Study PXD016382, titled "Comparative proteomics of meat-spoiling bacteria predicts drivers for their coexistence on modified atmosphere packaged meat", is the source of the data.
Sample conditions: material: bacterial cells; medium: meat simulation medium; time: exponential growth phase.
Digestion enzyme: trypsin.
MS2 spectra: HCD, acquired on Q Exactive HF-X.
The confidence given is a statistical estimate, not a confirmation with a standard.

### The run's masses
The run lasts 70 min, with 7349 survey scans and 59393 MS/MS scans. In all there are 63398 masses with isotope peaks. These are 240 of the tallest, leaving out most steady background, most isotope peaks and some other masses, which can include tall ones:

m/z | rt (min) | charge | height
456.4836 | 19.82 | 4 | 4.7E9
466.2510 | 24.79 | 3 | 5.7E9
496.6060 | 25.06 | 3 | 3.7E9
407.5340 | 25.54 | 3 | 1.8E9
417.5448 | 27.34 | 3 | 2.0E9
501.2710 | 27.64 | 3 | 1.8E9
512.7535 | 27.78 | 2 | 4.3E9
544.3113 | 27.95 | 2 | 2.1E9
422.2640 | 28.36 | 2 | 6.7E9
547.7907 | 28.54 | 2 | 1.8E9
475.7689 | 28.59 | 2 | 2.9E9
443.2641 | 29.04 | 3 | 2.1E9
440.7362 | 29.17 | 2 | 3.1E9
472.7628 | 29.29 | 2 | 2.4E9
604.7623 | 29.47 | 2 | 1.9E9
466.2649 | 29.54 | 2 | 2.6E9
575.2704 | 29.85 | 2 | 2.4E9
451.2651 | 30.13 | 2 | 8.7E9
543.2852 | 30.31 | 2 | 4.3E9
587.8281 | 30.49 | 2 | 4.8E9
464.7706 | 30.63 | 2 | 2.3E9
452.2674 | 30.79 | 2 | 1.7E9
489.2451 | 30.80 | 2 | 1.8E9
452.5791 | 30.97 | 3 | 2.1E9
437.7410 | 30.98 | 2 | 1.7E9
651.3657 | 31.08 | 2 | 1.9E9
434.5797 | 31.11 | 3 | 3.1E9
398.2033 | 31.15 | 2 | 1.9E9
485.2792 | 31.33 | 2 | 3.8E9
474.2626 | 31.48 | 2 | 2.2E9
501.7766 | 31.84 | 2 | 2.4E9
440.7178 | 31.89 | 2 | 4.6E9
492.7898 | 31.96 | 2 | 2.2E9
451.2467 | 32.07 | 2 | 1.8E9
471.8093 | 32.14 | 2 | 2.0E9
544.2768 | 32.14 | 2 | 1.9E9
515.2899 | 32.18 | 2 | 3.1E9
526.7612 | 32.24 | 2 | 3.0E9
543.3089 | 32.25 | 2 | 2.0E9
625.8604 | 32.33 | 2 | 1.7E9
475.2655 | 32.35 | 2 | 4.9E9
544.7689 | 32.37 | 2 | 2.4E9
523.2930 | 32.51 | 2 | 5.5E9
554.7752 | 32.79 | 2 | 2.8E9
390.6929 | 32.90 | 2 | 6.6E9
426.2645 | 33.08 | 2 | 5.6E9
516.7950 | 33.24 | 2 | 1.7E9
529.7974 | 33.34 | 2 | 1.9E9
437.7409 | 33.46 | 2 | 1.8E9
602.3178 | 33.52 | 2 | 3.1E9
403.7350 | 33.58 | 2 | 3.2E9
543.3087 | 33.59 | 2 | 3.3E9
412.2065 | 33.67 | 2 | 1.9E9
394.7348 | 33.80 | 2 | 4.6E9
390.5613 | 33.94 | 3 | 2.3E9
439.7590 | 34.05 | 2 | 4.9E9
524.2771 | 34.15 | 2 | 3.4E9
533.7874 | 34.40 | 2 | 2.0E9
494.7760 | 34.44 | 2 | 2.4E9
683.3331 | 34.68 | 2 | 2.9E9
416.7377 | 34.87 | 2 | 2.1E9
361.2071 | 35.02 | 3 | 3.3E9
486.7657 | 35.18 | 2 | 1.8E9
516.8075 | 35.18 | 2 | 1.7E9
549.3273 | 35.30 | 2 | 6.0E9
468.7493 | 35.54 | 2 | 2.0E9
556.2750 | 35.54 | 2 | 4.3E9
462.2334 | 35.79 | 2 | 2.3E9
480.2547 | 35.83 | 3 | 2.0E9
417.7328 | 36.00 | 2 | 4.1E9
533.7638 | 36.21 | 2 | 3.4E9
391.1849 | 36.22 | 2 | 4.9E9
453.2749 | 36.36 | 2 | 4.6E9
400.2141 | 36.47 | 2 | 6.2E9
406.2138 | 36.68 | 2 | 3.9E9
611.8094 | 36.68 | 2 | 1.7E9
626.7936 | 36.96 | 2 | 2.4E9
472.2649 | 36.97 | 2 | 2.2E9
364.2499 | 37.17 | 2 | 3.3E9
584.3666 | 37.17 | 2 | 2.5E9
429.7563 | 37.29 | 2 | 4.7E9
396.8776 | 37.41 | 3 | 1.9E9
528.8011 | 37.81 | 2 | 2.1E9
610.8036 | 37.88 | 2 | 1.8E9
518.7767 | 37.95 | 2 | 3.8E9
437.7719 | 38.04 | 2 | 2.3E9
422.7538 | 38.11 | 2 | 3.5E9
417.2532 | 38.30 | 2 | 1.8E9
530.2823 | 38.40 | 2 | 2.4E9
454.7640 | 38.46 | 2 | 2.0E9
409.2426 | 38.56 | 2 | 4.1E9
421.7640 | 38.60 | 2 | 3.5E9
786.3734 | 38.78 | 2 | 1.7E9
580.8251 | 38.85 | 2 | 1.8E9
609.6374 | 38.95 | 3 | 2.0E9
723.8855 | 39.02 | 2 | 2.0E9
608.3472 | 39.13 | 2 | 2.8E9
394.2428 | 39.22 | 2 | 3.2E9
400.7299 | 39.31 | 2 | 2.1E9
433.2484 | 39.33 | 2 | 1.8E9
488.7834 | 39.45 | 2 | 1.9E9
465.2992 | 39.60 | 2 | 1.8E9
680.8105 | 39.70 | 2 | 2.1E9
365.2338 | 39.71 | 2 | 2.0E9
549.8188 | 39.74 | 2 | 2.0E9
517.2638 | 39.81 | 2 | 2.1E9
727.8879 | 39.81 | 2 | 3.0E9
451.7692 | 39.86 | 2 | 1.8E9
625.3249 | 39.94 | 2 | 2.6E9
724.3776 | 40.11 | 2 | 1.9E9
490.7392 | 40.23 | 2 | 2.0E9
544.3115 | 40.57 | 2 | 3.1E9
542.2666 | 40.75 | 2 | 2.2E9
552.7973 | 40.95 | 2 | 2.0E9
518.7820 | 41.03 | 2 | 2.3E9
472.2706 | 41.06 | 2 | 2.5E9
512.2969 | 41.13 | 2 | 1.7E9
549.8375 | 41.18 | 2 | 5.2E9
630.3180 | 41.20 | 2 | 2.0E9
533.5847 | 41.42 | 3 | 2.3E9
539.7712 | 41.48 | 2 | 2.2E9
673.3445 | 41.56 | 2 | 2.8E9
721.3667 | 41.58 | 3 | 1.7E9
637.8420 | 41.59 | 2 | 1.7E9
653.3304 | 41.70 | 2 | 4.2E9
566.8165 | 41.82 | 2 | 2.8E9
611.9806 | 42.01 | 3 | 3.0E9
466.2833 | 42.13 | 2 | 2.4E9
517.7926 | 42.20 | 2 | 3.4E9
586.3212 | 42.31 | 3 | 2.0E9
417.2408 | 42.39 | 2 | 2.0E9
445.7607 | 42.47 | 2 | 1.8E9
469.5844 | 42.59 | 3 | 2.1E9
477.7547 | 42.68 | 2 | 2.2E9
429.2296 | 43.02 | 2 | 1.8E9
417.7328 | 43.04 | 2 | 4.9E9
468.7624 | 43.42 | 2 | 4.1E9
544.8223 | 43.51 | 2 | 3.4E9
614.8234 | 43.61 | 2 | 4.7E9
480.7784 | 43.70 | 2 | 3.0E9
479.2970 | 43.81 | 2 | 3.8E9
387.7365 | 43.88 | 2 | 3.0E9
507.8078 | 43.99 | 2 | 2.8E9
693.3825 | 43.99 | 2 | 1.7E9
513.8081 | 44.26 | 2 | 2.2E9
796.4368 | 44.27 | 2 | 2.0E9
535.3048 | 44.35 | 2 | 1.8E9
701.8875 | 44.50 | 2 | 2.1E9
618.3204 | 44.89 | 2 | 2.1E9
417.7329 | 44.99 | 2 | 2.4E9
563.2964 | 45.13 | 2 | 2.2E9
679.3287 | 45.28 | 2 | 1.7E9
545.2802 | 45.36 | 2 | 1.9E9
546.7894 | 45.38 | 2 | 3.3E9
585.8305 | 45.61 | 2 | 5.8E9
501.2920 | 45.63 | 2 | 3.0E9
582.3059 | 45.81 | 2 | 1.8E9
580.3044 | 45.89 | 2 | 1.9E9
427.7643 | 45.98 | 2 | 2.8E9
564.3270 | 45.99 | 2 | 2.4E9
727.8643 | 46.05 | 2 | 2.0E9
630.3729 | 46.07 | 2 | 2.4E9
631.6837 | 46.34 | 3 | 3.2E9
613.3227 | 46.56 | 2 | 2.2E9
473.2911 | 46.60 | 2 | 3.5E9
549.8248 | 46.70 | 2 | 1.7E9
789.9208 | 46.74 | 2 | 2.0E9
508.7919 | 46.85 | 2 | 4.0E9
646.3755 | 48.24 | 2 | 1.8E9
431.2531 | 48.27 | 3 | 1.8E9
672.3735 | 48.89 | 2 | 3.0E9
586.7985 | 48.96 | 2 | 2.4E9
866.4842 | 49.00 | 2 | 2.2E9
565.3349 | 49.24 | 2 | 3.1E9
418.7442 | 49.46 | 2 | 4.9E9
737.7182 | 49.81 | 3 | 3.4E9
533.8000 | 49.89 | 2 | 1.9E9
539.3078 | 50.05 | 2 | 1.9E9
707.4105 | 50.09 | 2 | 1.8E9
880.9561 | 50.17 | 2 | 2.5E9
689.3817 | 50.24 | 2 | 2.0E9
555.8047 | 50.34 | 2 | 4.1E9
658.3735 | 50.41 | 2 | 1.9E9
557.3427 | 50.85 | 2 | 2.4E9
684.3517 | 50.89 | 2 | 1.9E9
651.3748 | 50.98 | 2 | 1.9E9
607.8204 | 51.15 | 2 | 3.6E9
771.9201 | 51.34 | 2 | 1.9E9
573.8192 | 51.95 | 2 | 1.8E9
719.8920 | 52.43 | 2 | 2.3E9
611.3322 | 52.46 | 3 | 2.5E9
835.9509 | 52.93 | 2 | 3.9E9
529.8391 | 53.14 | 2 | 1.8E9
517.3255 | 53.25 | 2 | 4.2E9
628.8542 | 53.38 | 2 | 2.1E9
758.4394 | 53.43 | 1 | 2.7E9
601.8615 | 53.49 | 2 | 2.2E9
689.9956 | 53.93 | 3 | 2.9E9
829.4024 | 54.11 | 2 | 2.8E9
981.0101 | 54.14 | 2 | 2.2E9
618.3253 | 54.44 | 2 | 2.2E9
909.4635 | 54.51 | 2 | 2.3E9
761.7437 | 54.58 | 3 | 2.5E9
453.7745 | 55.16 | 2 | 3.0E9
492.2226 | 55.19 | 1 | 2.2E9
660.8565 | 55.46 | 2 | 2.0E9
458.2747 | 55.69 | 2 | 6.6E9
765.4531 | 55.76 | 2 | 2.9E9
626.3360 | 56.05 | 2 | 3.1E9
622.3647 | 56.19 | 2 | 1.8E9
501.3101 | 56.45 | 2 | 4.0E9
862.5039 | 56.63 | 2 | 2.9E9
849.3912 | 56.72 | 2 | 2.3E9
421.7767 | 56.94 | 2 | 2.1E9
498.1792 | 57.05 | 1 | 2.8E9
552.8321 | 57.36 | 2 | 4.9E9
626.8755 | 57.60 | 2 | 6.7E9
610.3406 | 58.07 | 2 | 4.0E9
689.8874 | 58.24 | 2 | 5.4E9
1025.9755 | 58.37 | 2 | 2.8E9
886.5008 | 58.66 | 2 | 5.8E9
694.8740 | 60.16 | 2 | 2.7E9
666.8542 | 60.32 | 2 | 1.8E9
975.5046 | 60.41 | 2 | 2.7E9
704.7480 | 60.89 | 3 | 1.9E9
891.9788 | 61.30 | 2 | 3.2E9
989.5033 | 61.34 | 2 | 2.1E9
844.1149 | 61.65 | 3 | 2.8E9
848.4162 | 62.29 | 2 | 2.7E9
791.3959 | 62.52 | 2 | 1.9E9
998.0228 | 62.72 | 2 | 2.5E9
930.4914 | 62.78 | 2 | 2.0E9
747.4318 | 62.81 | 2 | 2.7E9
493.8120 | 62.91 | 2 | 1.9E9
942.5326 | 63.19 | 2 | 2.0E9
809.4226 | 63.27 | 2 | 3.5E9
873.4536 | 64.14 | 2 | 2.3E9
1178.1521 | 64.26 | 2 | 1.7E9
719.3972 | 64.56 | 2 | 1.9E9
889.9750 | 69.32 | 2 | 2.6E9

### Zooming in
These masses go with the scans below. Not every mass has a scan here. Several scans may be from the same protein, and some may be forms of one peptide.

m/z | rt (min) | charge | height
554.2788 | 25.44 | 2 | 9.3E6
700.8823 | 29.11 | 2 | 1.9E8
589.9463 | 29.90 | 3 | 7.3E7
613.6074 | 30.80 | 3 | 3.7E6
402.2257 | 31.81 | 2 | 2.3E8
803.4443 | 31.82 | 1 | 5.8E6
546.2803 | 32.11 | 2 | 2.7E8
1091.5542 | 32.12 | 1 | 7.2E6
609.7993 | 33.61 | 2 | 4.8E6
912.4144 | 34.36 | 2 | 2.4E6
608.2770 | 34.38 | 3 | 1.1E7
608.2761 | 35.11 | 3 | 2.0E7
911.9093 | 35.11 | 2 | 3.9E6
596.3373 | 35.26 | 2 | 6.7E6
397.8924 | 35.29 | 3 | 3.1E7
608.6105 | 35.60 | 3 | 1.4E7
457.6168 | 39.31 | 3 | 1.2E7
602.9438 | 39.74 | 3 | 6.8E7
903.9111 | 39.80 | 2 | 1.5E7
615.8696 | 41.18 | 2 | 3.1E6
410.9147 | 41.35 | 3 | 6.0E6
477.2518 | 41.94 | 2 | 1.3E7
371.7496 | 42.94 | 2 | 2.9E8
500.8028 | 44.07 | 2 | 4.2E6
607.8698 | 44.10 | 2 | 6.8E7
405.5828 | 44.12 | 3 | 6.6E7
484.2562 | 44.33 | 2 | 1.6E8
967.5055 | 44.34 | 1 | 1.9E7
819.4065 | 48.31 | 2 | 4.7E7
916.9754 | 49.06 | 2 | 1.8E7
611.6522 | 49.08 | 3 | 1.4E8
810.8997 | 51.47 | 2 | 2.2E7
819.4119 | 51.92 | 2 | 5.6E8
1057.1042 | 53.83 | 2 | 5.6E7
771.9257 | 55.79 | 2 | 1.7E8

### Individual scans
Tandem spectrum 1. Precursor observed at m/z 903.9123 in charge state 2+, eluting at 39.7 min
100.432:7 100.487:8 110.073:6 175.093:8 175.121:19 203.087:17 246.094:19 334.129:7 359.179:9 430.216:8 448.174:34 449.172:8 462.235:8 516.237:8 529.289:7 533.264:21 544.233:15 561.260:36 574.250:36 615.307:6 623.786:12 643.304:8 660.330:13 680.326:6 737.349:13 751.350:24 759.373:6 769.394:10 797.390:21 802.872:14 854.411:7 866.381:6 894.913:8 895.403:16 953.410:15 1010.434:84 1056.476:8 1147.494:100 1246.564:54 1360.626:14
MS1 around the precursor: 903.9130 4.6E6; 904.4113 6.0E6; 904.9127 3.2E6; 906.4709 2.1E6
Proposed peptide: AMMNIVHGSDSAMSAER
Assignment confidence: 99%
Explained peaks:
m/z 110.073: imm H
m/z 175.093: a2
m/z 175.121: y1
m/z 203.087: b2
m/z 246.094: internal MN
m/z 334.129: b3
m/z 359.179: internal MNI
m/z 448.174: b4
m/z 462.235: y4
m/z 533.264: a5
m/z 544.233: b5-NH3
m/z 561.260: b5
m/z 574.250: y11++
m/z 623.786: y12++
m/z 643.304: b6-NH3
m/z 660.330: b6
m/z 680.326: y13++
m/z 737.349: y14++
m/z 751.350: y7
m/z 769.394: a7
m/z 797.390: b7
m/z 802.872: y15++
m/z 854.411: b8
m/z 866.381: y8
m/z 894.913: parent-H2O++
m/z 895.403: parent-NH3++
m/z 953.410: y9
m/z 1010.434: y10
m/z 1056.476: b10
m/z 1147.494: y11
m/z 1246.564: y12

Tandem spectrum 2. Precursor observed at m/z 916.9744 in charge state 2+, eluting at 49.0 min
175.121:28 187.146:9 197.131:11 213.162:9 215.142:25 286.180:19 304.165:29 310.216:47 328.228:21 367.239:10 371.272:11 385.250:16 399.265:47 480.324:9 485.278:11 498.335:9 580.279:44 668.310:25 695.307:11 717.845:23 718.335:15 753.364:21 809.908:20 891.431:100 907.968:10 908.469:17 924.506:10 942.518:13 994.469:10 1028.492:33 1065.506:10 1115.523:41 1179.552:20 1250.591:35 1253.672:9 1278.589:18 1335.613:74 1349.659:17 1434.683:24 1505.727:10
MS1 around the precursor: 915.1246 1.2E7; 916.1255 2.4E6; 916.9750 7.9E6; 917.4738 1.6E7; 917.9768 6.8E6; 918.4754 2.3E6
Proposed peptide: LTLAVGYSHPVDFEER
Assignment confidence: 99%
Explained peaks:
m/z 175.121: y1
m/z 187.146: a2
m/z 197.131: b2-H2O
m/z 215.142: b2
m/z 286.180: internal TLA
m/z 304.165: y2
m/z 310.216: b3-H2O
m/z 328.228: b3
m/z 371.272: a4
m/z 385.250: internal TLAV
m/z 399.265: b4
m/z 480.324: b5-H2O
m/z 498.335: b5
m/z 580.279: y4
m/z 668.310: y11++
m/z 695.307: y5
m/z 717.845: y12++
m/z 753.364: y13++
m/z 809.908: y14++
m/z 891.431: y7
m/z 907.968: parent-H2O++
m/z 908.469: parent-NH3++
m/z 924.506: b9-H2O
m/z 942.518: b9
m/z 1028.492: y8
m/z 1115.523: y9
m/z 1253.672: b12
m/z 1278.589: y10
m/z 1335.613: y11
m/z 1434.683: y12
m/z 1505.727: y13
Another precursor seems to contribute: VLNSAVANAENNFSLDR [z=2] - b2 213.162, b5 485.278, y8 994.469, y9 1065.506, y10 1179.552, y11 1250.591, y12 1349.659

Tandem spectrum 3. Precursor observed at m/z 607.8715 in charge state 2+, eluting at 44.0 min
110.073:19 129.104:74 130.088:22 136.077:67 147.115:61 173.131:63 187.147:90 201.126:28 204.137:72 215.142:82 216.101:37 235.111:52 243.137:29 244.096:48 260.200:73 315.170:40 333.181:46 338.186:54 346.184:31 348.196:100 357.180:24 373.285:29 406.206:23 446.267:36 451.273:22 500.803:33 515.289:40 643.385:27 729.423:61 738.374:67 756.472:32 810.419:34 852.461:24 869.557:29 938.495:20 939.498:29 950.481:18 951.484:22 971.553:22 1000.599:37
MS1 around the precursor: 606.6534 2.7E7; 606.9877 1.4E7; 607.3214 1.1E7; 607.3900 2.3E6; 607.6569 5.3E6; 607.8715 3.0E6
Proposed peptide: TLMLIKPDGVK
Assignment confidence: 99%
Explained peaks:
m/z 129.104: y1-H2O
m/z 130.088: y1-NH3
m/z 147.115: y1
m/z 187.147: a2
m/z 215.142: b2
m/z 346.184: b3
m/z 500.803: y9++
m/z 515.289: y5
m/z 643.385: y6
m/z 756.472: y7
m/z 869.557: y8
m/z 1000.599: y9
Another precursor seems to contribute: LSHISTGGGASLEYLEGK [z=3] - b2 201.126, y2 204.137, y3 333.181, b3 338.186, y4 446.267, b4 451.273, y6 738.374, b9 810.419, y8 938.495

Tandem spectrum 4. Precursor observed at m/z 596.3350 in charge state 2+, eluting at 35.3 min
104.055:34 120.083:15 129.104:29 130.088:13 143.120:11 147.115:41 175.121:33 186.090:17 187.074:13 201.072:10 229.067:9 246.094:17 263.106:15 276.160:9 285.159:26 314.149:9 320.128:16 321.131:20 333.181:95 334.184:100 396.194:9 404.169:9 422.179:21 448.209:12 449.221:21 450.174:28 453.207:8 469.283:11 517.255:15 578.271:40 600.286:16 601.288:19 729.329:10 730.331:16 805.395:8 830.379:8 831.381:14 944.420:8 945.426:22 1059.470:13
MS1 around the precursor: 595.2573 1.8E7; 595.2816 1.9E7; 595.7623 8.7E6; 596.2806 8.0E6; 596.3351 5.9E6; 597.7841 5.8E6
Proposed peptide: GIRYEGEIVR
Assignment confidence: 60%
Explained peaks:
m/z 143.120: a2
m/z 175.121: y1
m/z 805.395: b7

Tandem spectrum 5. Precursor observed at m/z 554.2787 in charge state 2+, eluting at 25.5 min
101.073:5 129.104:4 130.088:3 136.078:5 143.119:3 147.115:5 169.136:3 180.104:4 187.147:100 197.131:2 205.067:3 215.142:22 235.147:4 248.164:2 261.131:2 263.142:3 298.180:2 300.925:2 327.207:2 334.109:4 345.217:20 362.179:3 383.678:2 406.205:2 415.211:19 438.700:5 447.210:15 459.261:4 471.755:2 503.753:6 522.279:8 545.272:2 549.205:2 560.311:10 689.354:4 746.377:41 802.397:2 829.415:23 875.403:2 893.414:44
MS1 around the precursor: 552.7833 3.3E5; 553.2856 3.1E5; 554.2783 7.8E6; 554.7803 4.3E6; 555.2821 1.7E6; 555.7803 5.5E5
Proposed peptide: TLM[Oxidation]GETNPTK
Assignment confidence: 99%
Explained peaks:
m/z 129.104: y1-H2O
m/z 130.088: y1-NH3
m/z 147.115: y1
m/z 187.147: a2
m/z 197.131: b2-H2O
m/z 205.067: internal M[Oxidation]G
m/z 215.142: b2
m/z 248.164: y2
m/z 261.131: internal LM[Oxidation]
m/z 298.180: b3-CH4SO
m/z 327.207: y3-H2O
m/z 334.109: internal M[Oxidation]GE
m/z 345.217: y3
m/z 362.179: b3
m/z 415.211: y8-CH4SO++
m/z 438.700: y8-NH3++
m/z 447.210: y8++
m/z 459.261: y4
m/z 471.755: y9-CH4SO++
m/z 503.753: y9++
m/z 522.279: parent-CH4SO++
m/z 545.272: parent-H2O++
m/z 560.311: y5
m/z 689.354: y6
m/z 746.377: y7
m/z 829.415: y8-CH4SO
m/z 875.403: y8-H2O
m/z 893.414: y8

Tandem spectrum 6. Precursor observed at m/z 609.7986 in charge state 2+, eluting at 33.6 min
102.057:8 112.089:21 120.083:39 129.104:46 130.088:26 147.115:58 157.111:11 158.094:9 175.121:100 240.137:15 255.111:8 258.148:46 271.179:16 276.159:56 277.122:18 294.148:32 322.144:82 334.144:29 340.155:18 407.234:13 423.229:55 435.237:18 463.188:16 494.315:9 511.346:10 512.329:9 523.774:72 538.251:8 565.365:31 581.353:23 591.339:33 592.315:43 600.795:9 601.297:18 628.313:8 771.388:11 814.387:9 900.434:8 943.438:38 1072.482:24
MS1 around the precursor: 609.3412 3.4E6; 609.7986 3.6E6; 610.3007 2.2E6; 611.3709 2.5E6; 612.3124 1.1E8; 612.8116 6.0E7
Proposed peptide: GDLGREWEEK
Assignment confidence: 90%
Explained peaks:
m/z 102.057: imm E
m/z 112.089: imm R-NH3
m/z 129.104: y1-H2O
m/z 130.088: y1-NH3
m/z 147.115: y1
m/z 258.148: a3
m/z 276.159: y2
m/z 523.774: y8++
m/z 600.795: parent-H2O++
m/z 628.313: b6
m/z 814.387: b7
m/z 943.438: b8
m/z 1072.482: b9

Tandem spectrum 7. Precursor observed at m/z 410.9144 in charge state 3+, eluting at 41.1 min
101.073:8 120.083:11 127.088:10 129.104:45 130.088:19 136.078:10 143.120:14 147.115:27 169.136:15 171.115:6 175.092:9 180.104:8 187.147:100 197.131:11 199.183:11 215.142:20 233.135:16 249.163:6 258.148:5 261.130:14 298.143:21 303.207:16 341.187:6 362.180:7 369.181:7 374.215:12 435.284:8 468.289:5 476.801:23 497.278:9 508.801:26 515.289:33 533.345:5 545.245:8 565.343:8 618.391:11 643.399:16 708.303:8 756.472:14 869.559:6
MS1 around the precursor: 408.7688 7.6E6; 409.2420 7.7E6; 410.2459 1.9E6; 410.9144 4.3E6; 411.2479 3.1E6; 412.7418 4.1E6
Against scan 3, this peptide measures about 15.99 Da heavier. Shared peaks include scan 3's b2, y1, y5, y7 and y8. Moved by the same mass, divided by the ion's charge: scan 3's b3 to 362.180, y9++ to 508.801.
Proposed peptide: TLM[Oxidation]LIKPDGVK
Assignment confidence: 99%
Explained peaks:
m/z 129.104: y1-H2O
m/z 130.088: y1-NH3
m/z 147.115: y1
m/z 187.147: a2
m/z 197.131: b2-H2O
m/z 215.142: b2
m/z 233.135: internal LM[Oxidation]-CO
m/z 258.148: y5++
m/z 261.130: internal LM[Oxidation]
m/z 303.207: y3
m/z 341.187: internal KPD
m/z 362.180: b3
m/z 369.181: internal PDGV
m/z 374.215: internal LM[Oxidation]L
m/z 435.284: y8++
m/z 476.801: y9-CH4SO++
m/z 497.278: y5-H2O
m/z 508.801: y9++
m/z 515.289: y5
m/z 533.345: y10-CH4SO++
m/z 565.343: y10++
m/z 756.472: y7
m/z 869.559: y8

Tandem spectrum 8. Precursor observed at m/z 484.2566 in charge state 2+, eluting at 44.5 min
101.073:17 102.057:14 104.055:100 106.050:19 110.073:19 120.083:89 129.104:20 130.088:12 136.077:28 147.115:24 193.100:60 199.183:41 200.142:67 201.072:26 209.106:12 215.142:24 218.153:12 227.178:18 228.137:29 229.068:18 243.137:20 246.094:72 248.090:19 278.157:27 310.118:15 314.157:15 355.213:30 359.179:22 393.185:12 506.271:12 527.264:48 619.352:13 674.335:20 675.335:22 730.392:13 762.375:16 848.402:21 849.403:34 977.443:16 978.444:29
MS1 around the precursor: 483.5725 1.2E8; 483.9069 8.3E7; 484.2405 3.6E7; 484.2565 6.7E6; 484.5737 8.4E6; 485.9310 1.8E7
Proposed peptide: GYQIIDMK
Assignment confidence: 99%
Explained peaks:
m/z 101.073: imm Q
m/z 104.055: imm M
m/z 129.104: y1-H2O
m/z 130.088: y1-NH3
m/z 136.077: imm Y
m/z 147.115: y1
m/z 193.100: a2
m/z 278.157: y2
m/z 393.185: y3
m/z 506.271: y4
m/z 619.352: y5
m/z 730.392: y6-NH3
Another precursor seems to contribute: MNIIESSFGDHAK [z=3] - y2 218.153, b2 246.094, y3 355.213, b3 359.179, y5 527.264, y6 674.335, y8 848.402, y9 977.443

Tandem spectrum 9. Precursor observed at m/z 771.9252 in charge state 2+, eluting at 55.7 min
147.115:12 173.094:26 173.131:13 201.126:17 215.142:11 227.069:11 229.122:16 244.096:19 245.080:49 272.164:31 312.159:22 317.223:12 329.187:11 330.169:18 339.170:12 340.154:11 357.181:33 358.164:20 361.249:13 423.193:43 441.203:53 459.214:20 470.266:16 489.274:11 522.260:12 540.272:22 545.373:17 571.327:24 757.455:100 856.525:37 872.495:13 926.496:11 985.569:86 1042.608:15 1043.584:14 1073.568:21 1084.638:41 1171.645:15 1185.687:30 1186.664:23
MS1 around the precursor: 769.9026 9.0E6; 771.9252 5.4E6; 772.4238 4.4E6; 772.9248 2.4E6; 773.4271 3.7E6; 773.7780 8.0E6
Proposed peptide: EDLTVEVPDALTIK
Assignment confidence: 99%
Explained peaks:
m/z 147.115: y1
m/z 173.131: internal TV-CO
m/z 201.126: internal TV
m/z 215.142: internal LT
m/z 227.069: b2-H2O
m/z 229.122: internal DL
m/z 245.080: b2
m/z 312.159: internal VPD
m/z 330.169: a3
m/z 340.154: b3-H2O
m/z 358.164: b3
m/z 361.249: y3
m/z 441.203: b4-H2O
m/z 459.214: b4
m/z 540.272: b5-H2O
m/z 545.373: y5
m/z 757.455: y7
m/z 856.525: y8
m/z 985.569: y9
m/z 1084.638: y10
m/z 1185.687: y11
Another precursor seems to contribute: TAVVEGLAQAIVENK [z=2] - b2 173.094, b3 272.164, y4 489.274, y8 872.495, y10 1042.608, y11 1171.645

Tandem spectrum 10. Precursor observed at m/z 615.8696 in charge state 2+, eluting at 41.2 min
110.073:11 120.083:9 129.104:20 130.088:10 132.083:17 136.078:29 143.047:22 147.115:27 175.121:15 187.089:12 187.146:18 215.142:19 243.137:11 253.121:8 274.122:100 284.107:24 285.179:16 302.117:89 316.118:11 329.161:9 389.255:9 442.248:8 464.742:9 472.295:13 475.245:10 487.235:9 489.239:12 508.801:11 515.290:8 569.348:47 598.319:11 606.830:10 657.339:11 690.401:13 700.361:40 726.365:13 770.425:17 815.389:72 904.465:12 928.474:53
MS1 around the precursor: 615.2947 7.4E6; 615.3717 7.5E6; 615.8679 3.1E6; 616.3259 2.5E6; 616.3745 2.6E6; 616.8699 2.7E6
The same neutral mass as scan 7, at another charge and at about the same time. Recurring here: that scan's b2, y1, y5 and y9++.
Proposed peptide: TLM[Oxidation]LIKPDGVK
Assignment confidence: 90%
Explained peaks:
m/z 129.104: y1-H2O
m/z 130.088: y1-NH3
m/z 147.115: y1
m/z 187.146: a2
m/z 215.142: b2
m/z 508.801: y9++
m/z 515.290: y5

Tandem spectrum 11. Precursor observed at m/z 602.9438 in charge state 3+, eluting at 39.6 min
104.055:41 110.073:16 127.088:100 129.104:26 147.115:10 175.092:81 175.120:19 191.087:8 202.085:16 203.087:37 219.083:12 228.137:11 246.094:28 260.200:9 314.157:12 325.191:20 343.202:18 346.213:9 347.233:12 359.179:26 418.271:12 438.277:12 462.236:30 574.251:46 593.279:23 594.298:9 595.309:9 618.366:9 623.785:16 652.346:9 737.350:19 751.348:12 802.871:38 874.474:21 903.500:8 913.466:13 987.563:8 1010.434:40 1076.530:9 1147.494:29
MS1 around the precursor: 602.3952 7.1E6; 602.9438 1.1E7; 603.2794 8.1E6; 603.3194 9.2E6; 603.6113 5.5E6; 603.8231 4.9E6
The same neutral mass as scan 1, at another charge and at about the same time. Recurring here: that scan's y4, y7, y10, y11, y11++, y12++, y14++ and y15++.
Proposed peptide: AMMNIVHGSDSAMSAER
Assignment confidence: 99%
Explained peaks:
m/z 104.055: imm M
m/z 110.073: imm H
m/z 175.092: a2
m/z 175.120: y1
m/z 191.087: internal MS-CO
m/z 203.087: b2
m/z 219.083: internal MS
m/z 228.137: internal NI
m/z 246.094: internal MN
m/z 359.179: internal MNI
m/z 462.236: y4
m/z 574.251: y11++
m/z 593.279: y5
m/z 623.785: y12++
m/z 737.350: y14++
m/z 751.348: y7
m/z 802.871: y15++
m/z 1010.434: y10
m/z 1147.494: y11

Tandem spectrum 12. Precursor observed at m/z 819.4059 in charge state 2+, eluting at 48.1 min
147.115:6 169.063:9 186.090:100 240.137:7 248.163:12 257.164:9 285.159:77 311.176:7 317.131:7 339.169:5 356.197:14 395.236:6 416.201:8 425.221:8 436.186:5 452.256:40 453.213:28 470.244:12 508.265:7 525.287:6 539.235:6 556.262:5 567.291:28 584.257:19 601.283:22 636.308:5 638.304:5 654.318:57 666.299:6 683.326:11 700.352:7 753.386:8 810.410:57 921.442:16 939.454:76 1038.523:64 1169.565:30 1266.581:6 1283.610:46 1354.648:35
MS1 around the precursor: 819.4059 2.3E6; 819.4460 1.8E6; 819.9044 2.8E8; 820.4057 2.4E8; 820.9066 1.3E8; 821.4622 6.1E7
Proposed peptide: ANVANMVEGVSNGFTK
Assignment confidence: 90%
Explained peaks:
m/z 147.115: y1
m/z 169.063: b2-NH3
m/z 186.090: b2
m/z 248.163: y2
m/z 257.164: a3
m/z 285.159: b3
m/z 317.131: internal ANM
m/z 339.169: b4-NH3
m/z 356.197: b4
m/z 395.236: y3
m/z 416.201: internal VANM
m/z 452.256: y4
m/z 453.213: b5-NH3
m/z 470.244: b5
m/z 584.257: b6-NH3
m/z 601.283: b6
m/z 636.308: y6-NH3
m/z 683.326: b7-NH3
m/z 700.352: b7
m/z 810.410: parent-H2O++
m/z 921.442: y9-NH3

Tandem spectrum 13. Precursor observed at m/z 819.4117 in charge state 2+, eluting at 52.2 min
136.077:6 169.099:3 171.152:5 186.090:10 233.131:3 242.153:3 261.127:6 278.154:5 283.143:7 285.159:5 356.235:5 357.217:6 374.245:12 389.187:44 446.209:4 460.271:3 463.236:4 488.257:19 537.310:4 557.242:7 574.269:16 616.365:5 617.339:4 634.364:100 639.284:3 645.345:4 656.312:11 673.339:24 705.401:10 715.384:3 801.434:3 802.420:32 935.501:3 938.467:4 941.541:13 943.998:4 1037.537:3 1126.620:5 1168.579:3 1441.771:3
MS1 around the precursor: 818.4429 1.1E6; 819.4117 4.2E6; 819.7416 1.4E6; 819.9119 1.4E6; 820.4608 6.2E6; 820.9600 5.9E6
Proposed peptide: ANVANMVEGVSNGFTK
Assignment confidence: 90%
Explained peaks:
m/z 186.090: b2
m/z 285.159: b3
m/z 938.467: y9
m/z 1037.537: y10
m/z 1168.579: y11

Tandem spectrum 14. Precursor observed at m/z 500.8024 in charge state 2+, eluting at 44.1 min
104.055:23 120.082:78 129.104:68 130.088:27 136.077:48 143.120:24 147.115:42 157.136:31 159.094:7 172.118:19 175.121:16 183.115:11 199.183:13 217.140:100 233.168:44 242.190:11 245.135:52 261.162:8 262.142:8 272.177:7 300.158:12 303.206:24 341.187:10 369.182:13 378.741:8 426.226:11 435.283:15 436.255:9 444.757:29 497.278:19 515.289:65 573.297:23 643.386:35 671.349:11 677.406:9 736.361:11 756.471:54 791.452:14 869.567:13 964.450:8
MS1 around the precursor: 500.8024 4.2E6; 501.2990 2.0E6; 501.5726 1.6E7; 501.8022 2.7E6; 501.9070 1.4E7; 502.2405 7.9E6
Against scan 3, the neutral mass is about 214.14 Da lighter. The two peak together, so the shorter may have broken off the longer in the ion source. The peaks in common include scan 3's y1, y5, y6 and y7.
Proposed peptide: MLIKPDGVK
Assignment confidence: 99%
Explained peaks:
m/z 104.055: imm M
m/z 129.104: y1-H2O
m/z 130.088: y1-NH3
m/z 147.115: y1
m/z 217.140: a2
m/z 242.190: internal IK
m/z 245.135: b2
m/z 303.206: y3
m/z 341.187: b6-NH3++
m/z 369.182: internal PDGV
m/z 378.741: y7++
m/z 435.283: y8++
m/z 497.278: y5-H2O
m/z 515.289: y5
m/z 643.386: y6
m/z 756.471: y7

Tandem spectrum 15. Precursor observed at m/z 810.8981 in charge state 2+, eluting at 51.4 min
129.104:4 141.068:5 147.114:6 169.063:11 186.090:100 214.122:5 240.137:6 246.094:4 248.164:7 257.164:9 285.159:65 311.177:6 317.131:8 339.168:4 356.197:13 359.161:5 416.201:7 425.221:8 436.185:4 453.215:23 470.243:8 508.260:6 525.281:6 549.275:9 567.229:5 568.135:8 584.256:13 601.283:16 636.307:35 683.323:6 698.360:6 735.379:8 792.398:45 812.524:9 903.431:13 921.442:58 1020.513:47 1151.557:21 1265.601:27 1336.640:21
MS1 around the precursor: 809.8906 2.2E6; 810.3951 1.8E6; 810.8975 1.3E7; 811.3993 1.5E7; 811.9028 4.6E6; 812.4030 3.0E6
Relative to scan 12, this peptide measures about 17.02 Da lighter. The peaks in common include scan 12's b2, b3, b4, b5, b6, y1 and y2.
Proposed peptide: ANVANMVEGVSN[Ammonia-loss]GFTK
Assignment confidence: 70%
Explained peaks:
m/z 129.104: y1-H2O
m/z 147.114: y1
m/z 169.063: b2-NH3
m/z 186.090: b2
m/z 214.122: internal NV
m/z 246.094: internal NM
m/z 248.164: y2
m/z 257.164: a3
m/z 285.159: b3
m/z 317.131: internal ANM
m/z 339.168: b4-NH3
m/z 356.197: b4
m/z 416.201: internal VANM
m/z 453.215: b5-NH3
m/z 470.243: b5
m/z 549.275: y5
m/z 584.256: b6-NH3
m/z 601.283: b6
m/z 636.307: y6
m/z 683.323: b7-NH3
m/z 735.379: y7
m/z 792.398: y8
m/z 903.431: y9-H2O
m/z 921.442: y9
m/z 1020.513: y10
m/z 1151.557: y11
m/z 1265.601: y12
m/z 1336.640: y13

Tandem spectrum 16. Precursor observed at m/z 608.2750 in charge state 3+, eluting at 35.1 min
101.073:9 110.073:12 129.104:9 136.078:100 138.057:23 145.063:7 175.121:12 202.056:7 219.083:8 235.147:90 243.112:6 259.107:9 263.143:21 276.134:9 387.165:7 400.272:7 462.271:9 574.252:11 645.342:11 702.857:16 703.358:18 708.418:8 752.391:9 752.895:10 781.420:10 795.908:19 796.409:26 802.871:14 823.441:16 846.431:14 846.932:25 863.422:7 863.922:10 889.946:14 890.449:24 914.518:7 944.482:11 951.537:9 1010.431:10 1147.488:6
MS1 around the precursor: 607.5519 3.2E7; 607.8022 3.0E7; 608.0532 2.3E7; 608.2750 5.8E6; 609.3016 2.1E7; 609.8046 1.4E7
Compared with scan 1, this peptide measures about 15.99 Da heavier. The peaks in common include that scan's y1, y10, y11, y11++ and y15++. Shifted by that mass: scan 1's b2 to 219.083.
Proposed peptide: AM[Oxidation]MNIVHGSDSAMSAER
Assignment confidence: 90%
Explained peaks:
m/z 110.073: imm H
m/z 175.121: y1
m/z 219.083: b2
m/z 574.252: y11++
m/z 802.871: y15++
m/z 1010.431: y10
m/z 1147.488: y11

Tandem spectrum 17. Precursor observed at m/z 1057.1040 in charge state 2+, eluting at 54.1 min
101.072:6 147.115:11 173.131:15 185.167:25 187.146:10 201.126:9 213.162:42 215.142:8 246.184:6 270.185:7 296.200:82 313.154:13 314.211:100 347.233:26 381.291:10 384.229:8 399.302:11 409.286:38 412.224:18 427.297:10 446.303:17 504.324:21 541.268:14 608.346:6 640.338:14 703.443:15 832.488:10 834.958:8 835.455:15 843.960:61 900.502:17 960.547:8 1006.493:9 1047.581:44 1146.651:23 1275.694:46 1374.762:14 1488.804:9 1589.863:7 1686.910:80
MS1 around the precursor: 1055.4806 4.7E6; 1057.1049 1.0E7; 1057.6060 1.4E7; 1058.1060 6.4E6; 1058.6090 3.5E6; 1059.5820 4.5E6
Proposed peptide: VITLPTNVEVSQEGTVVTVK
Assignment confidence: 99%
Explained peaks:
m/z 101.072: imm Q
m/z 147.115: y1
m/z 173.131: internal TV-CO
m/z 185.167: a2
m/z 187.146: internal IT-CO
m/z 201.126: internal TV
m/z 213.162: b2
m/z 215.142: internal IT
m/z 246.184: y2
m/z 296.200: b3-H2O
m/z 313.154: internal PTN
m/z 314.211: b3
m/z 347.233: y3
m/z 399.302: a4
m/z 409.286: b4-H2O
m/z 412.224: internal PTNV
m/z 427.297: b4
m/z 446.303: y4
m/z 541.268: internal PTNVE
m/z 640.338: internal PTNVEV
m/z 703.443: y7
m/z 832.488: y8
m/z 834.958: y16-H2O++
m/z 835.455: y16-H2O++ iso1
m/z 843.960: y16++
m/z 900.502: y17++
m/z 960.547: y9
m/z 1047.581: y10
m/z 1146.651: y11
m/z 1275.694: y12
m/z 1374.762: y13
m/z 1488.804: y14
m/z 1589.863: y15
m/z 1686.910: y16

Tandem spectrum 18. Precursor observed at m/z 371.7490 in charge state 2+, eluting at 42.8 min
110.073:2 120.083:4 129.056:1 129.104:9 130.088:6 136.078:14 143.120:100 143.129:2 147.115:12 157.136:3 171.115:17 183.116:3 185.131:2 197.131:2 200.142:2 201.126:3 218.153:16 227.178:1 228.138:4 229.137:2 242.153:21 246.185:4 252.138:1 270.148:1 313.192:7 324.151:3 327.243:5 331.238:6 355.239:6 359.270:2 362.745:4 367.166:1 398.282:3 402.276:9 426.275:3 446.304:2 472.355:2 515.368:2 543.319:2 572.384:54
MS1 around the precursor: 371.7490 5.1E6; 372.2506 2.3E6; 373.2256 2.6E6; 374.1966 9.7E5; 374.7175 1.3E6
Proposed peptide: no reliable match

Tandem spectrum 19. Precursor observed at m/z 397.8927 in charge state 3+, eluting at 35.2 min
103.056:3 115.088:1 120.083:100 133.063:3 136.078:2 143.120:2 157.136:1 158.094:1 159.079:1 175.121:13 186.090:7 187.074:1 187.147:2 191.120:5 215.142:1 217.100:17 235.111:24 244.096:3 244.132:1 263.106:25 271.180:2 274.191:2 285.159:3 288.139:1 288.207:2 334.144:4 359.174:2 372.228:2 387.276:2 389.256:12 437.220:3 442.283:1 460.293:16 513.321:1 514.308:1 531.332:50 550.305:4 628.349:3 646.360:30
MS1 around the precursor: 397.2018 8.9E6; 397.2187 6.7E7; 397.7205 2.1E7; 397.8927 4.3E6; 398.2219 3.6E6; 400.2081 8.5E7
Proposed peptide: GIRYEGEIVR
Assignment confidence: 90%
Explained peaks:
m/z 136.078: imm Y
m/z 143.120: a2
m/z 158.094: y1-NH3
m/z 175.121: y1
m/z 274.191: y2
m/z 387.276: y3

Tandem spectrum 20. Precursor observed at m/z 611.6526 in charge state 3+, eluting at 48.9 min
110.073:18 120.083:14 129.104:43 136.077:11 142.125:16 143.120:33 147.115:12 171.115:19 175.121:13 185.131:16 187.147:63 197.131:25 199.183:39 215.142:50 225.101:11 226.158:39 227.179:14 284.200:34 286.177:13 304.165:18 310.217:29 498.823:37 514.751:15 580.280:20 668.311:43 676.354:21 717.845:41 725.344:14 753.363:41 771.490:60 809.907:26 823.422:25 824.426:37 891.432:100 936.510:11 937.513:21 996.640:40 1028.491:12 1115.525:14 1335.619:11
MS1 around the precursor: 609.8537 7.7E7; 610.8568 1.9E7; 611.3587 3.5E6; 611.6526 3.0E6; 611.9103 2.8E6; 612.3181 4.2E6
Same neutral mass as scan 2, at another charge and at about the same time. Shared peaks include that scan's y7, y8, y9, y11, y11++, y12++, y13++ and y14++.
Proposed peptide: LTLAVGYSHPVDFEER
Assignment confidence: 99%
Explained peaks:
m/z 110.073: imm H
m/z 120.083: imm F
m/z 136.077: imm Y
m/z 143.120: internal AV-CO
m/z 171.115: internal AV
m/z 175.121: y1
m/z 185.131: internal LA
m/z 187.147: a2
m/z 197.131: b2-H2O
m/z 215.142: b2
m/z 225.101: internal SH
m/z 284.200: internal LAV
m/z 304.165: y2
m/z 310.217: b3-H2O
m/z 514.751: y8++
m/z 580.280: y4
m/z 668.311: y11++
m/z 717.845: y12++
m/z 753.363: y13++
m/z 809.907: y14++
m/z 891.432: y7
m/z 1028.491: y8
m/z 1115.525: y9
m/z 1335.619: y11

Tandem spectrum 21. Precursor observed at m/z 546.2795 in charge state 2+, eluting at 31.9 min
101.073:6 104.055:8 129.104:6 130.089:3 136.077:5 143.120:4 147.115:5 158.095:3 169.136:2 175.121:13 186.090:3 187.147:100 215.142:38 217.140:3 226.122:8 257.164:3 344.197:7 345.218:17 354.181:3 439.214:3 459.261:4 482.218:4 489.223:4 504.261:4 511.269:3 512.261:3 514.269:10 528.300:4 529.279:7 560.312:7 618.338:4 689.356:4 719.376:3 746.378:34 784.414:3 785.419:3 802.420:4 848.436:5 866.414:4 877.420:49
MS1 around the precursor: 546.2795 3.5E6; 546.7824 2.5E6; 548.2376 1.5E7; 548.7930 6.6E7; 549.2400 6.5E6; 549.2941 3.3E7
Against scan 5, this peptide measures about 16.00 Da lighter. The peaks in common include scan 5's b2, y1, y3, y4, y5, y6 and y7. Moved by the same mass, divided by the ion's charge: scan 5's y8 to 877.420, y8++ to 439.214.
Proposed peptide: TLMGETNPTK
Assignment confidence: 99%
Explained peaks:
m/z 104.055: imm M
m/z 129.104: y1-H2O
m/z 130.089: y1-NH3
m/z 147.115: y1
m/z 187.147: a2
m/z 215.142: b2
m/z 345.218: y3
m/z 439.214: y8++
m/z 459.261: y4
m/z 560.312: y5
m/z 689.356: y6
m/z 746.378: y7
m/z 877.420: y8

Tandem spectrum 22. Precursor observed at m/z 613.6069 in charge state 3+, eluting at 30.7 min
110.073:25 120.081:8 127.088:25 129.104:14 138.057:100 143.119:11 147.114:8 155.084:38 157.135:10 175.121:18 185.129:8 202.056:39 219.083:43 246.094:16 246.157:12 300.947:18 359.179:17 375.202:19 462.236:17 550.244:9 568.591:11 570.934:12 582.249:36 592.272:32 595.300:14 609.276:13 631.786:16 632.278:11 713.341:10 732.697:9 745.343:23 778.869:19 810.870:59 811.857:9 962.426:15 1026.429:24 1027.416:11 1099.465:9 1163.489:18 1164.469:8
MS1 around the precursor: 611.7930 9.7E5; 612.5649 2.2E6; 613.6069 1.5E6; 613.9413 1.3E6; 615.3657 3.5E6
Against scan 16, the neutral mass is about 16.00 Da heavier. Recurring here: scan 16's b2 and y1. Shifted by that mass, divided by the ion's charge: that scan's y10 to 1026.429, y11 to 1163.489, y11++ to 582.249, y15++ to 810.870.
Proposed peptide: AM[Oxidation]MNIVHGSDSAM[Oxidation]SAER
Assignment confidence: 99%
Explained peaks:
m/z 110.073: imm H
m/z 155.084: b2-CH4SO
m/z 175.121: y1
m/z 219.083: b2
m/z 359.179: internal MNI
m/z 375.202: y3
m/z 462.236: y4
m/z 582.249: y11++
m/z 592.272: parent-CH4SO+++
m/z 609.276: y5
m/z 631.786: y12++
m/z 745.343: y14++
m/z 778.869: y15-CH4SO++
m/z 810.870: y15++
m/z 962.426: y10-CH4SO
m/z 1026.429: y10
m/z 1163.489: y11

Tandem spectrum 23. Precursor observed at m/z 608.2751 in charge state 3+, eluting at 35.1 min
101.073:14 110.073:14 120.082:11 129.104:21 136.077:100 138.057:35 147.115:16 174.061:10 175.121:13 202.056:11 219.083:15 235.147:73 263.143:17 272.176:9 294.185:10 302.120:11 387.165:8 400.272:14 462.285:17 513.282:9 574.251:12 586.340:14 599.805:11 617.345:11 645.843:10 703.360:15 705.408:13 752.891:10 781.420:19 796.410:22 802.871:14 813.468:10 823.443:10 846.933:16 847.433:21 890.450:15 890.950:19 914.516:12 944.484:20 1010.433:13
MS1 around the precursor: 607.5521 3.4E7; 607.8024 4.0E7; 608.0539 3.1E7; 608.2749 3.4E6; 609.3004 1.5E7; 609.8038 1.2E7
The same precursor as scan 16 and at about the same time. The peaks in common include that scan's b2, y1, y10, y11++ and y15++.
Proposed peptide: AM[Oxidation]MNIVHGSDSAMSAER
Assignment confidence: 90%
Explained peaks:
m/z 110.073: imm H
m/z 175.121: y1
m/z 219.083: b2
m/z 574.251: y11++
m/z 802.871: y15++
m/z 1010.433: y10

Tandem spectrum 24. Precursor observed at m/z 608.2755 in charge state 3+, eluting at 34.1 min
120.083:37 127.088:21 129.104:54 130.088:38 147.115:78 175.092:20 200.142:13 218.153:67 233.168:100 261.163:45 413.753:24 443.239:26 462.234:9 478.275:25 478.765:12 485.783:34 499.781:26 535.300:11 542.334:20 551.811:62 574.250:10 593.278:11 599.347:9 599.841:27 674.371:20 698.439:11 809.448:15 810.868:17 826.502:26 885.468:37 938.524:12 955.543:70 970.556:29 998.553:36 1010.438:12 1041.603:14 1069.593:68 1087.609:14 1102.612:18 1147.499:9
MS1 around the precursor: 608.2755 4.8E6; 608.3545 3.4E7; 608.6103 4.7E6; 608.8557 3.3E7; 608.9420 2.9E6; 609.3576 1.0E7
Same precursor as scan 16. A modification may sit on another residue here, which would move the fragments between the two sites. Shared peaks include scan 16's y10, y11 and y11++.
Proposed peptide: AMM[Oxidation]NIVHGSDSAMSAER
Assignment confidence: 85%
Explained peaks:
m/z 175.092: a2
m/z 462.234: y4
m/z 574.250: y11++
m/z 593.278: y5
m/z 810.868: y15++
m/z 1010.438: y10
m/z 1147.499: y11
Another precursor seems to contribute: LFEQRPNIAK [z=2] - y1 147.115, y2 218.153, b2 261.163, y5 542.334, b5 674.371, y6 698.439, y7 826.502, b7 885.468, y8 955.543, b8 998.553, b9 1069.593, y9 1102.612

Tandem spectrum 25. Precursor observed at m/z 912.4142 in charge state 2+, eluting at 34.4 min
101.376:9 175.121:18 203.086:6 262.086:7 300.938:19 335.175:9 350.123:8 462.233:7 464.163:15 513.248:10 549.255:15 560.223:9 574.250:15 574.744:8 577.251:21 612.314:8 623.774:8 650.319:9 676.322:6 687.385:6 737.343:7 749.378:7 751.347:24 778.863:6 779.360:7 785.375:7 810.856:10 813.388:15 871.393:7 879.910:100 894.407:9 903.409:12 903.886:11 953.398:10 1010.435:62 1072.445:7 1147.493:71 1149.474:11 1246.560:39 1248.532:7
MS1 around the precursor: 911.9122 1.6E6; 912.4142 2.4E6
Proposed peptide: AMM[Oxidation]NIVHGSDSAMSAER via the M+1 peak
Assignment confidence: 98%
Explained peaks:
m/z 175.121: y1
m/z 203.086: b2
m/z 262.086: internal M[Oxidation]N
m/z 350.123: b3
m/z 462.233: y4
m/z 464.163: b4
m/z 549.255: a5
m/z 560.223: b5-NH3
m/z 574.250: y11++
m/z 577.251: b5
m/z 623.774: y12++
m/z 676.322: b6
m/z 737.343: y14++
m/z 749.378: b7-CH4SO
m/z 751.347: y7
m/z 778.863: y15-CH4SO++
m/z 779.360: y15-CH4SO++ iso1
m/z 810.856: y15++
m/z 813.388: b7
m/z 879.910: parent-CH4SO++
m/z 903.409: parent-NH3++
m/z 953.398: y9
m/z 1010.435: y10
m/z 1072.445: b10
m/z 1147.493: y11
m/z 1246.560: y12

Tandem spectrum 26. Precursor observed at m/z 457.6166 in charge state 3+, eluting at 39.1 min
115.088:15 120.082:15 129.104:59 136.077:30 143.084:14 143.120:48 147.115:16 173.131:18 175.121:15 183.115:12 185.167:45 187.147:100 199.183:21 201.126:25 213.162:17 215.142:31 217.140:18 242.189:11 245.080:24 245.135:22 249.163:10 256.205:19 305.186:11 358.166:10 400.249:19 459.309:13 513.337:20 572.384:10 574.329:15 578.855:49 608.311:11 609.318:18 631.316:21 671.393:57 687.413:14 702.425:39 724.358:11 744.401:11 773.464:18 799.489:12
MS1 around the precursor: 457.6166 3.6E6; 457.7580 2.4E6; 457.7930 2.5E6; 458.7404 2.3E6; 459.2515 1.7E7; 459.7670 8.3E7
Against scan 3, this peptide measures about 156.10 Da heavier. Shared peaks include that scan's b2. Moved by the same mass, divided by the ion's charge: that scan's y5 to 671.393 (y6 here), y6 to 799.489 (y7 here), y9++ to 578.855 (y10++ here).
Proposed peptide: TLMLIKPDGVKR
Assignment confidence: 99%
Explained peaks:
m/z 175.121: y1
m/z 187.147: a2
m/z 215.142: b2
m/z 400.249: y7++
m/z 459.309: y4
m/z 513.337: y9++
m/z 578.855: y10++
m/z 671.393: y6
m/z 799.489: y7

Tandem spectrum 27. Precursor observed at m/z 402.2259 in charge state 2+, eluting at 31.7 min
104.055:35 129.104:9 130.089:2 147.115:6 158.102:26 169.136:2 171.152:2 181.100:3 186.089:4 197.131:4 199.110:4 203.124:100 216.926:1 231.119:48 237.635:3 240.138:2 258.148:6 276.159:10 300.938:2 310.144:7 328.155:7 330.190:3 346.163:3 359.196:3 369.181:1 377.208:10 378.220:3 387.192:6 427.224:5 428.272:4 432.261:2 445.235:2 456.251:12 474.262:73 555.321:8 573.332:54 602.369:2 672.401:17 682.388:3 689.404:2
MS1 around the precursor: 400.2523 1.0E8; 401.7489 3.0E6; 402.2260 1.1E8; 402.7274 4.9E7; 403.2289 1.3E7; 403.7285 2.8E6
Proposed peptide: MVVPTEK
Assignment confidence: 99%
Explained peaks:
m/z 104.055: imm M
m/z 129.104: y1-H2O
m/z 130.089: y1-NH3
m/z 147.115: y1
m/z 169.136: internal VP-CO
m/z 181.100: internal PT-H2O
m/z 197.131: internal VP
m/z 199.110: internal PT
m/z 203.124: a2
m/z 231.119: b2
m/z 237.635: y4++
m/z 258.148: y2-H2O
m/z 276.159: y2
m/z 310.144: internal PTE-H2O
m/z 328.155: internal PTE
m/z 330.190: b3
m/z 359.196: y3-H2O
m/z 377.208: y3
m/z 427.224: internal VPTE
m/z 456.251: y4-H2O
m/z 474.262: y4
m/z 555.321: y5-H2O
m/z 573.332: y5
m/z 672.401: y6

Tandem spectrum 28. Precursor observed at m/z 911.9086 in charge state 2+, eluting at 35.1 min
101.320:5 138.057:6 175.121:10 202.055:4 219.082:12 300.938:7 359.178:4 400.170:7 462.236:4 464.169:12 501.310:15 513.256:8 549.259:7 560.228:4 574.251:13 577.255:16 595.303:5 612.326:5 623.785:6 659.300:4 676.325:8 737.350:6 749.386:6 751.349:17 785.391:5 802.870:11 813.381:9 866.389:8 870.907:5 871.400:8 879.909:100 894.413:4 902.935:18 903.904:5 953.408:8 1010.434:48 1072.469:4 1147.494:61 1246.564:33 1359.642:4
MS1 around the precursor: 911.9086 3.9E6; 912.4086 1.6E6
Same neutral mass as scan 16, at another charge and at about the same time. The peaks in common include scan 16's b2, y1, y10, y11, y11++ and y15++.
Proposed peptide: AM[Oxidation]MNIVHGSDSAMSAER
Assignment confidence: 99%
Explained peaks:
m/z 175.121: y1
m/z 219.082: b2
m/z 359.178: internal MNI
m/z 400.170: b4-CH4SO
m/z 462.236: y4
m/z 464.169: b4
m/z 513.256: b5-CH4SO
m/z 549.259: a5
m/z 560.228: b5-NH3
m/z 574.251: y11++
m/z 577.255: b5
m/z 612.326: b6-CH4SO
m/z 623.785: y12++
m/z 659.300: b6-NH3
m/z 676.325: b6
m/z 737.350: y14++
m/z 749.386: b7-CH4SO
m/z 751.349: y7
m/z 785.391: a7
m/z 802.870: y15++
m/z 813.381: b7
m/z 879.909: parent-CH4SO++
m/z 953.408: y9
m/z 1010.434: y10
m/z 1072.469: b10
m/z 1147.494: y11
m/z 1246.564: y12
m/z 1359.642: y13

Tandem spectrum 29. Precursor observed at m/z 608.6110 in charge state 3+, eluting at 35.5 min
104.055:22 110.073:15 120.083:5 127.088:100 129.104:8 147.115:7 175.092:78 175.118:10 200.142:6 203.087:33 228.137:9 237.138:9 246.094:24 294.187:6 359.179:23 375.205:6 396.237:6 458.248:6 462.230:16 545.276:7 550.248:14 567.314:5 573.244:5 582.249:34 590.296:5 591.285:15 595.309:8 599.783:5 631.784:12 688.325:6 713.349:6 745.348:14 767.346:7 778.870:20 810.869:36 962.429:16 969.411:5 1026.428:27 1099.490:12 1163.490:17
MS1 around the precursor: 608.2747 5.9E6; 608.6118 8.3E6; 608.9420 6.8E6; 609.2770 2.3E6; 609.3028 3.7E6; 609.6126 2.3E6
Proposed peptide: AMMNIVHGSDSAM[Oxidation]SAER via the M+1 peak
Assignment confidence: 99%
Explained peaks:
m/z 104.055: imm M
m/z 110.073: imm H
m/z 175.092: a2
m/z 175.118: y1
m/z 200.142: internal NI-CO
m/z 203.087: b2
m/z 228.137: internal NI
m/z 237.138: internal VH
m/z 246.094: internal MN
m/z 359.179: internal MNI
m/z 375.205: y3
m/z 458.248: internal MNIV
m/z 545.276: y5-CH4SO
m/z 550.248: y11-CH4SO++
m/z 573.244: y11-H2O++
m/z 582.249: y11++
m/z 599.783: y12-CH4SO++
m/z 631.784: y12++
m/z 688.325: y13++
m/z 713.349: y14-CH4SO++
m/z 745.348: y14++
m/z 767.346: y7
m/z 778.870: y15-CH4SO++
m/z 810.869: y15++
m/z 962.429: y10-CH4SO
m/z 969.411: y9
m/z 1026.428: y10
m/z 1099.490: y11-CH4SO
m/z 1163.490: y11

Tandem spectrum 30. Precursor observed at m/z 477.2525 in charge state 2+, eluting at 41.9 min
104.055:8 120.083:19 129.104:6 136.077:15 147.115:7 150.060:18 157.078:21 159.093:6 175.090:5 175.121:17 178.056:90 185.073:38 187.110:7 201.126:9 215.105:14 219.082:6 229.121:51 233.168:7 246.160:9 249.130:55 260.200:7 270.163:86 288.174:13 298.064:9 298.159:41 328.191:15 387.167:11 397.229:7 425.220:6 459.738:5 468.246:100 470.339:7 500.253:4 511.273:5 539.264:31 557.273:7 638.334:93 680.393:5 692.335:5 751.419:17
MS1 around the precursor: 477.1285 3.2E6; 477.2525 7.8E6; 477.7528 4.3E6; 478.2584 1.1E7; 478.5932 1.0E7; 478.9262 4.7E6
Proposed peptide: unidentified

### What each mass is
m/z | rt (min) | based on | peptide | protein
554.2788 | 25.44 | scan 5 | TLM[Oxidation]GETNPTK | ndk
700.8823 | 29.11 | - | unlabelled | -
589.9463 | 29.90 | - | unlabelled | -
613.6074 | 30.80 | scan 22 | AM[Oxidation]MNIVHGSDSAM[Oxidation]SAER | ndk
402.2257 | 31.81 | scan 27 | MVVPTEK | ndk
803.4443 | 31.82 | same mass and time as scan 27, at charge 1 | MVVPTEK | ndk
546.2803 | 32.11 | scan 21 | TLMGETNPTK | ndk
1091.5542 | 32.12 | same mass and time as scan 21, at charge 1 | TLMGETNPTK | ndk
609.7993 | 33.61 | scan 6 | GDLGREWEEK | ndk
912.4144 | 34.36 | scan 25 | AMM[Oxidation]NIVHGSDSAMSAER via the M+1 peak | ndk
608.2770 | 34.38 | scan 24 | AMM[Oxidation]NIVHGSDSAMSAER | ndk
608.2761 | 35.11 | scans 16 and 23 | AM[Oxidation]MNIVHGSDSAMSAER | ndk
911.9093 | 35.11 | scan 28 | AM[Oxidation]MNIVHGSDSAMSAER | ndk
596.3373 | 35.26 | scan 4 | GIRYEGEIVR (uncertain) | rplF, if the peptide is right
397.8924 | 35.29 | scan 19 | GIRYEGEIVR | rplF
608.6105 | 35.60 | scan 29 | AMMNIVHGSDSAM[Oxidation]SAER via the M+1 peak | ndk
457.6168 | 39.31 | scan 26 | TLMLIKPDGVKR | ndk
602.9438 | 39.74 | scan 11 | AMMNIVHGSDSAMSAER | ndk
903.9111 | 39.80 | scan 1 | AMMNIVHGSDSAMSAER | ndk
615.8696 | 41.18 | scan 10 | TLM[Oxidation]LIKPDGVK | ndk
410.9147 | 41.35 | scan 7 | TLM[Oxidation]LIKPDGVK | ndk
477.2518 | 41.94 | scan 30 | unlabelled | -
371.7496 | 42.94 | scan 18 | unlabelled | -
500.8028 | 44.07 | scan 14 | MLIKPDGVK | ndk
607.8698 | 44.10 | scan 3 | TLMLIKPDGVK | ndk
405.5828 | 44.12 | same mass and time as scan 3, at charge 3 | TLMLIKPDGVK | ndk
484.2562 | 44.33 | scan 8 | GYQIIDMK | ndk
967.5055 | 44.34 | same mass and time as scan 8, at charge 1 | GYQIIDMK | ndk
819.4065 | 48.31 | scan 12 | ANVANMVEGVSNGFTK | rplF
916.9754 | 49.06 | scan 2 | LTLAVGYSHPVDFEER | rplF
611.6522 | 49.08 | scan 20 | LTLAVGYSHPVDFEER | rplF
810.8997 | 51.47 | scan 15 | ANVANMVEGVSN[Ammonia-loss]GFTK (uncertain) | rplF, if the peptide is right
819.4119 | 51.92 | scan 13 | ANVANMVEGVSNGFTK | rplF
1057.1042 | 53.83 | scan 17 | VITLPTNVEVSQEGTVVTVK | rplF
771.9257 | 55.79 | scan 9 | EDLTVEVPDALTIK | rplF

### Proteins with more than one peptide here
- Scans 1, 3, 5, 6, 7, 8, 10, 11, 14, 16, 21, 22, 23, 24, 25, 26, 27, 28 and 29: 8 peptides of Nucleoside diphosphate kinase (ndk, A0A9Q3XTW0). These scans cover residues 5-16, 30-44, 87-96 and 104-130 of its 137 residues.
- Scans 2, 9, 12, 13, 17, 19 and 20: 5 peptides of Large ribosomal subunit protein uL6 (rplF, A0A9Q3SUR7). These scans cover residues 8-27, 70-85, 103-132 and 161-170 of its 178 residues. Scans 4 and 15 may belong here too.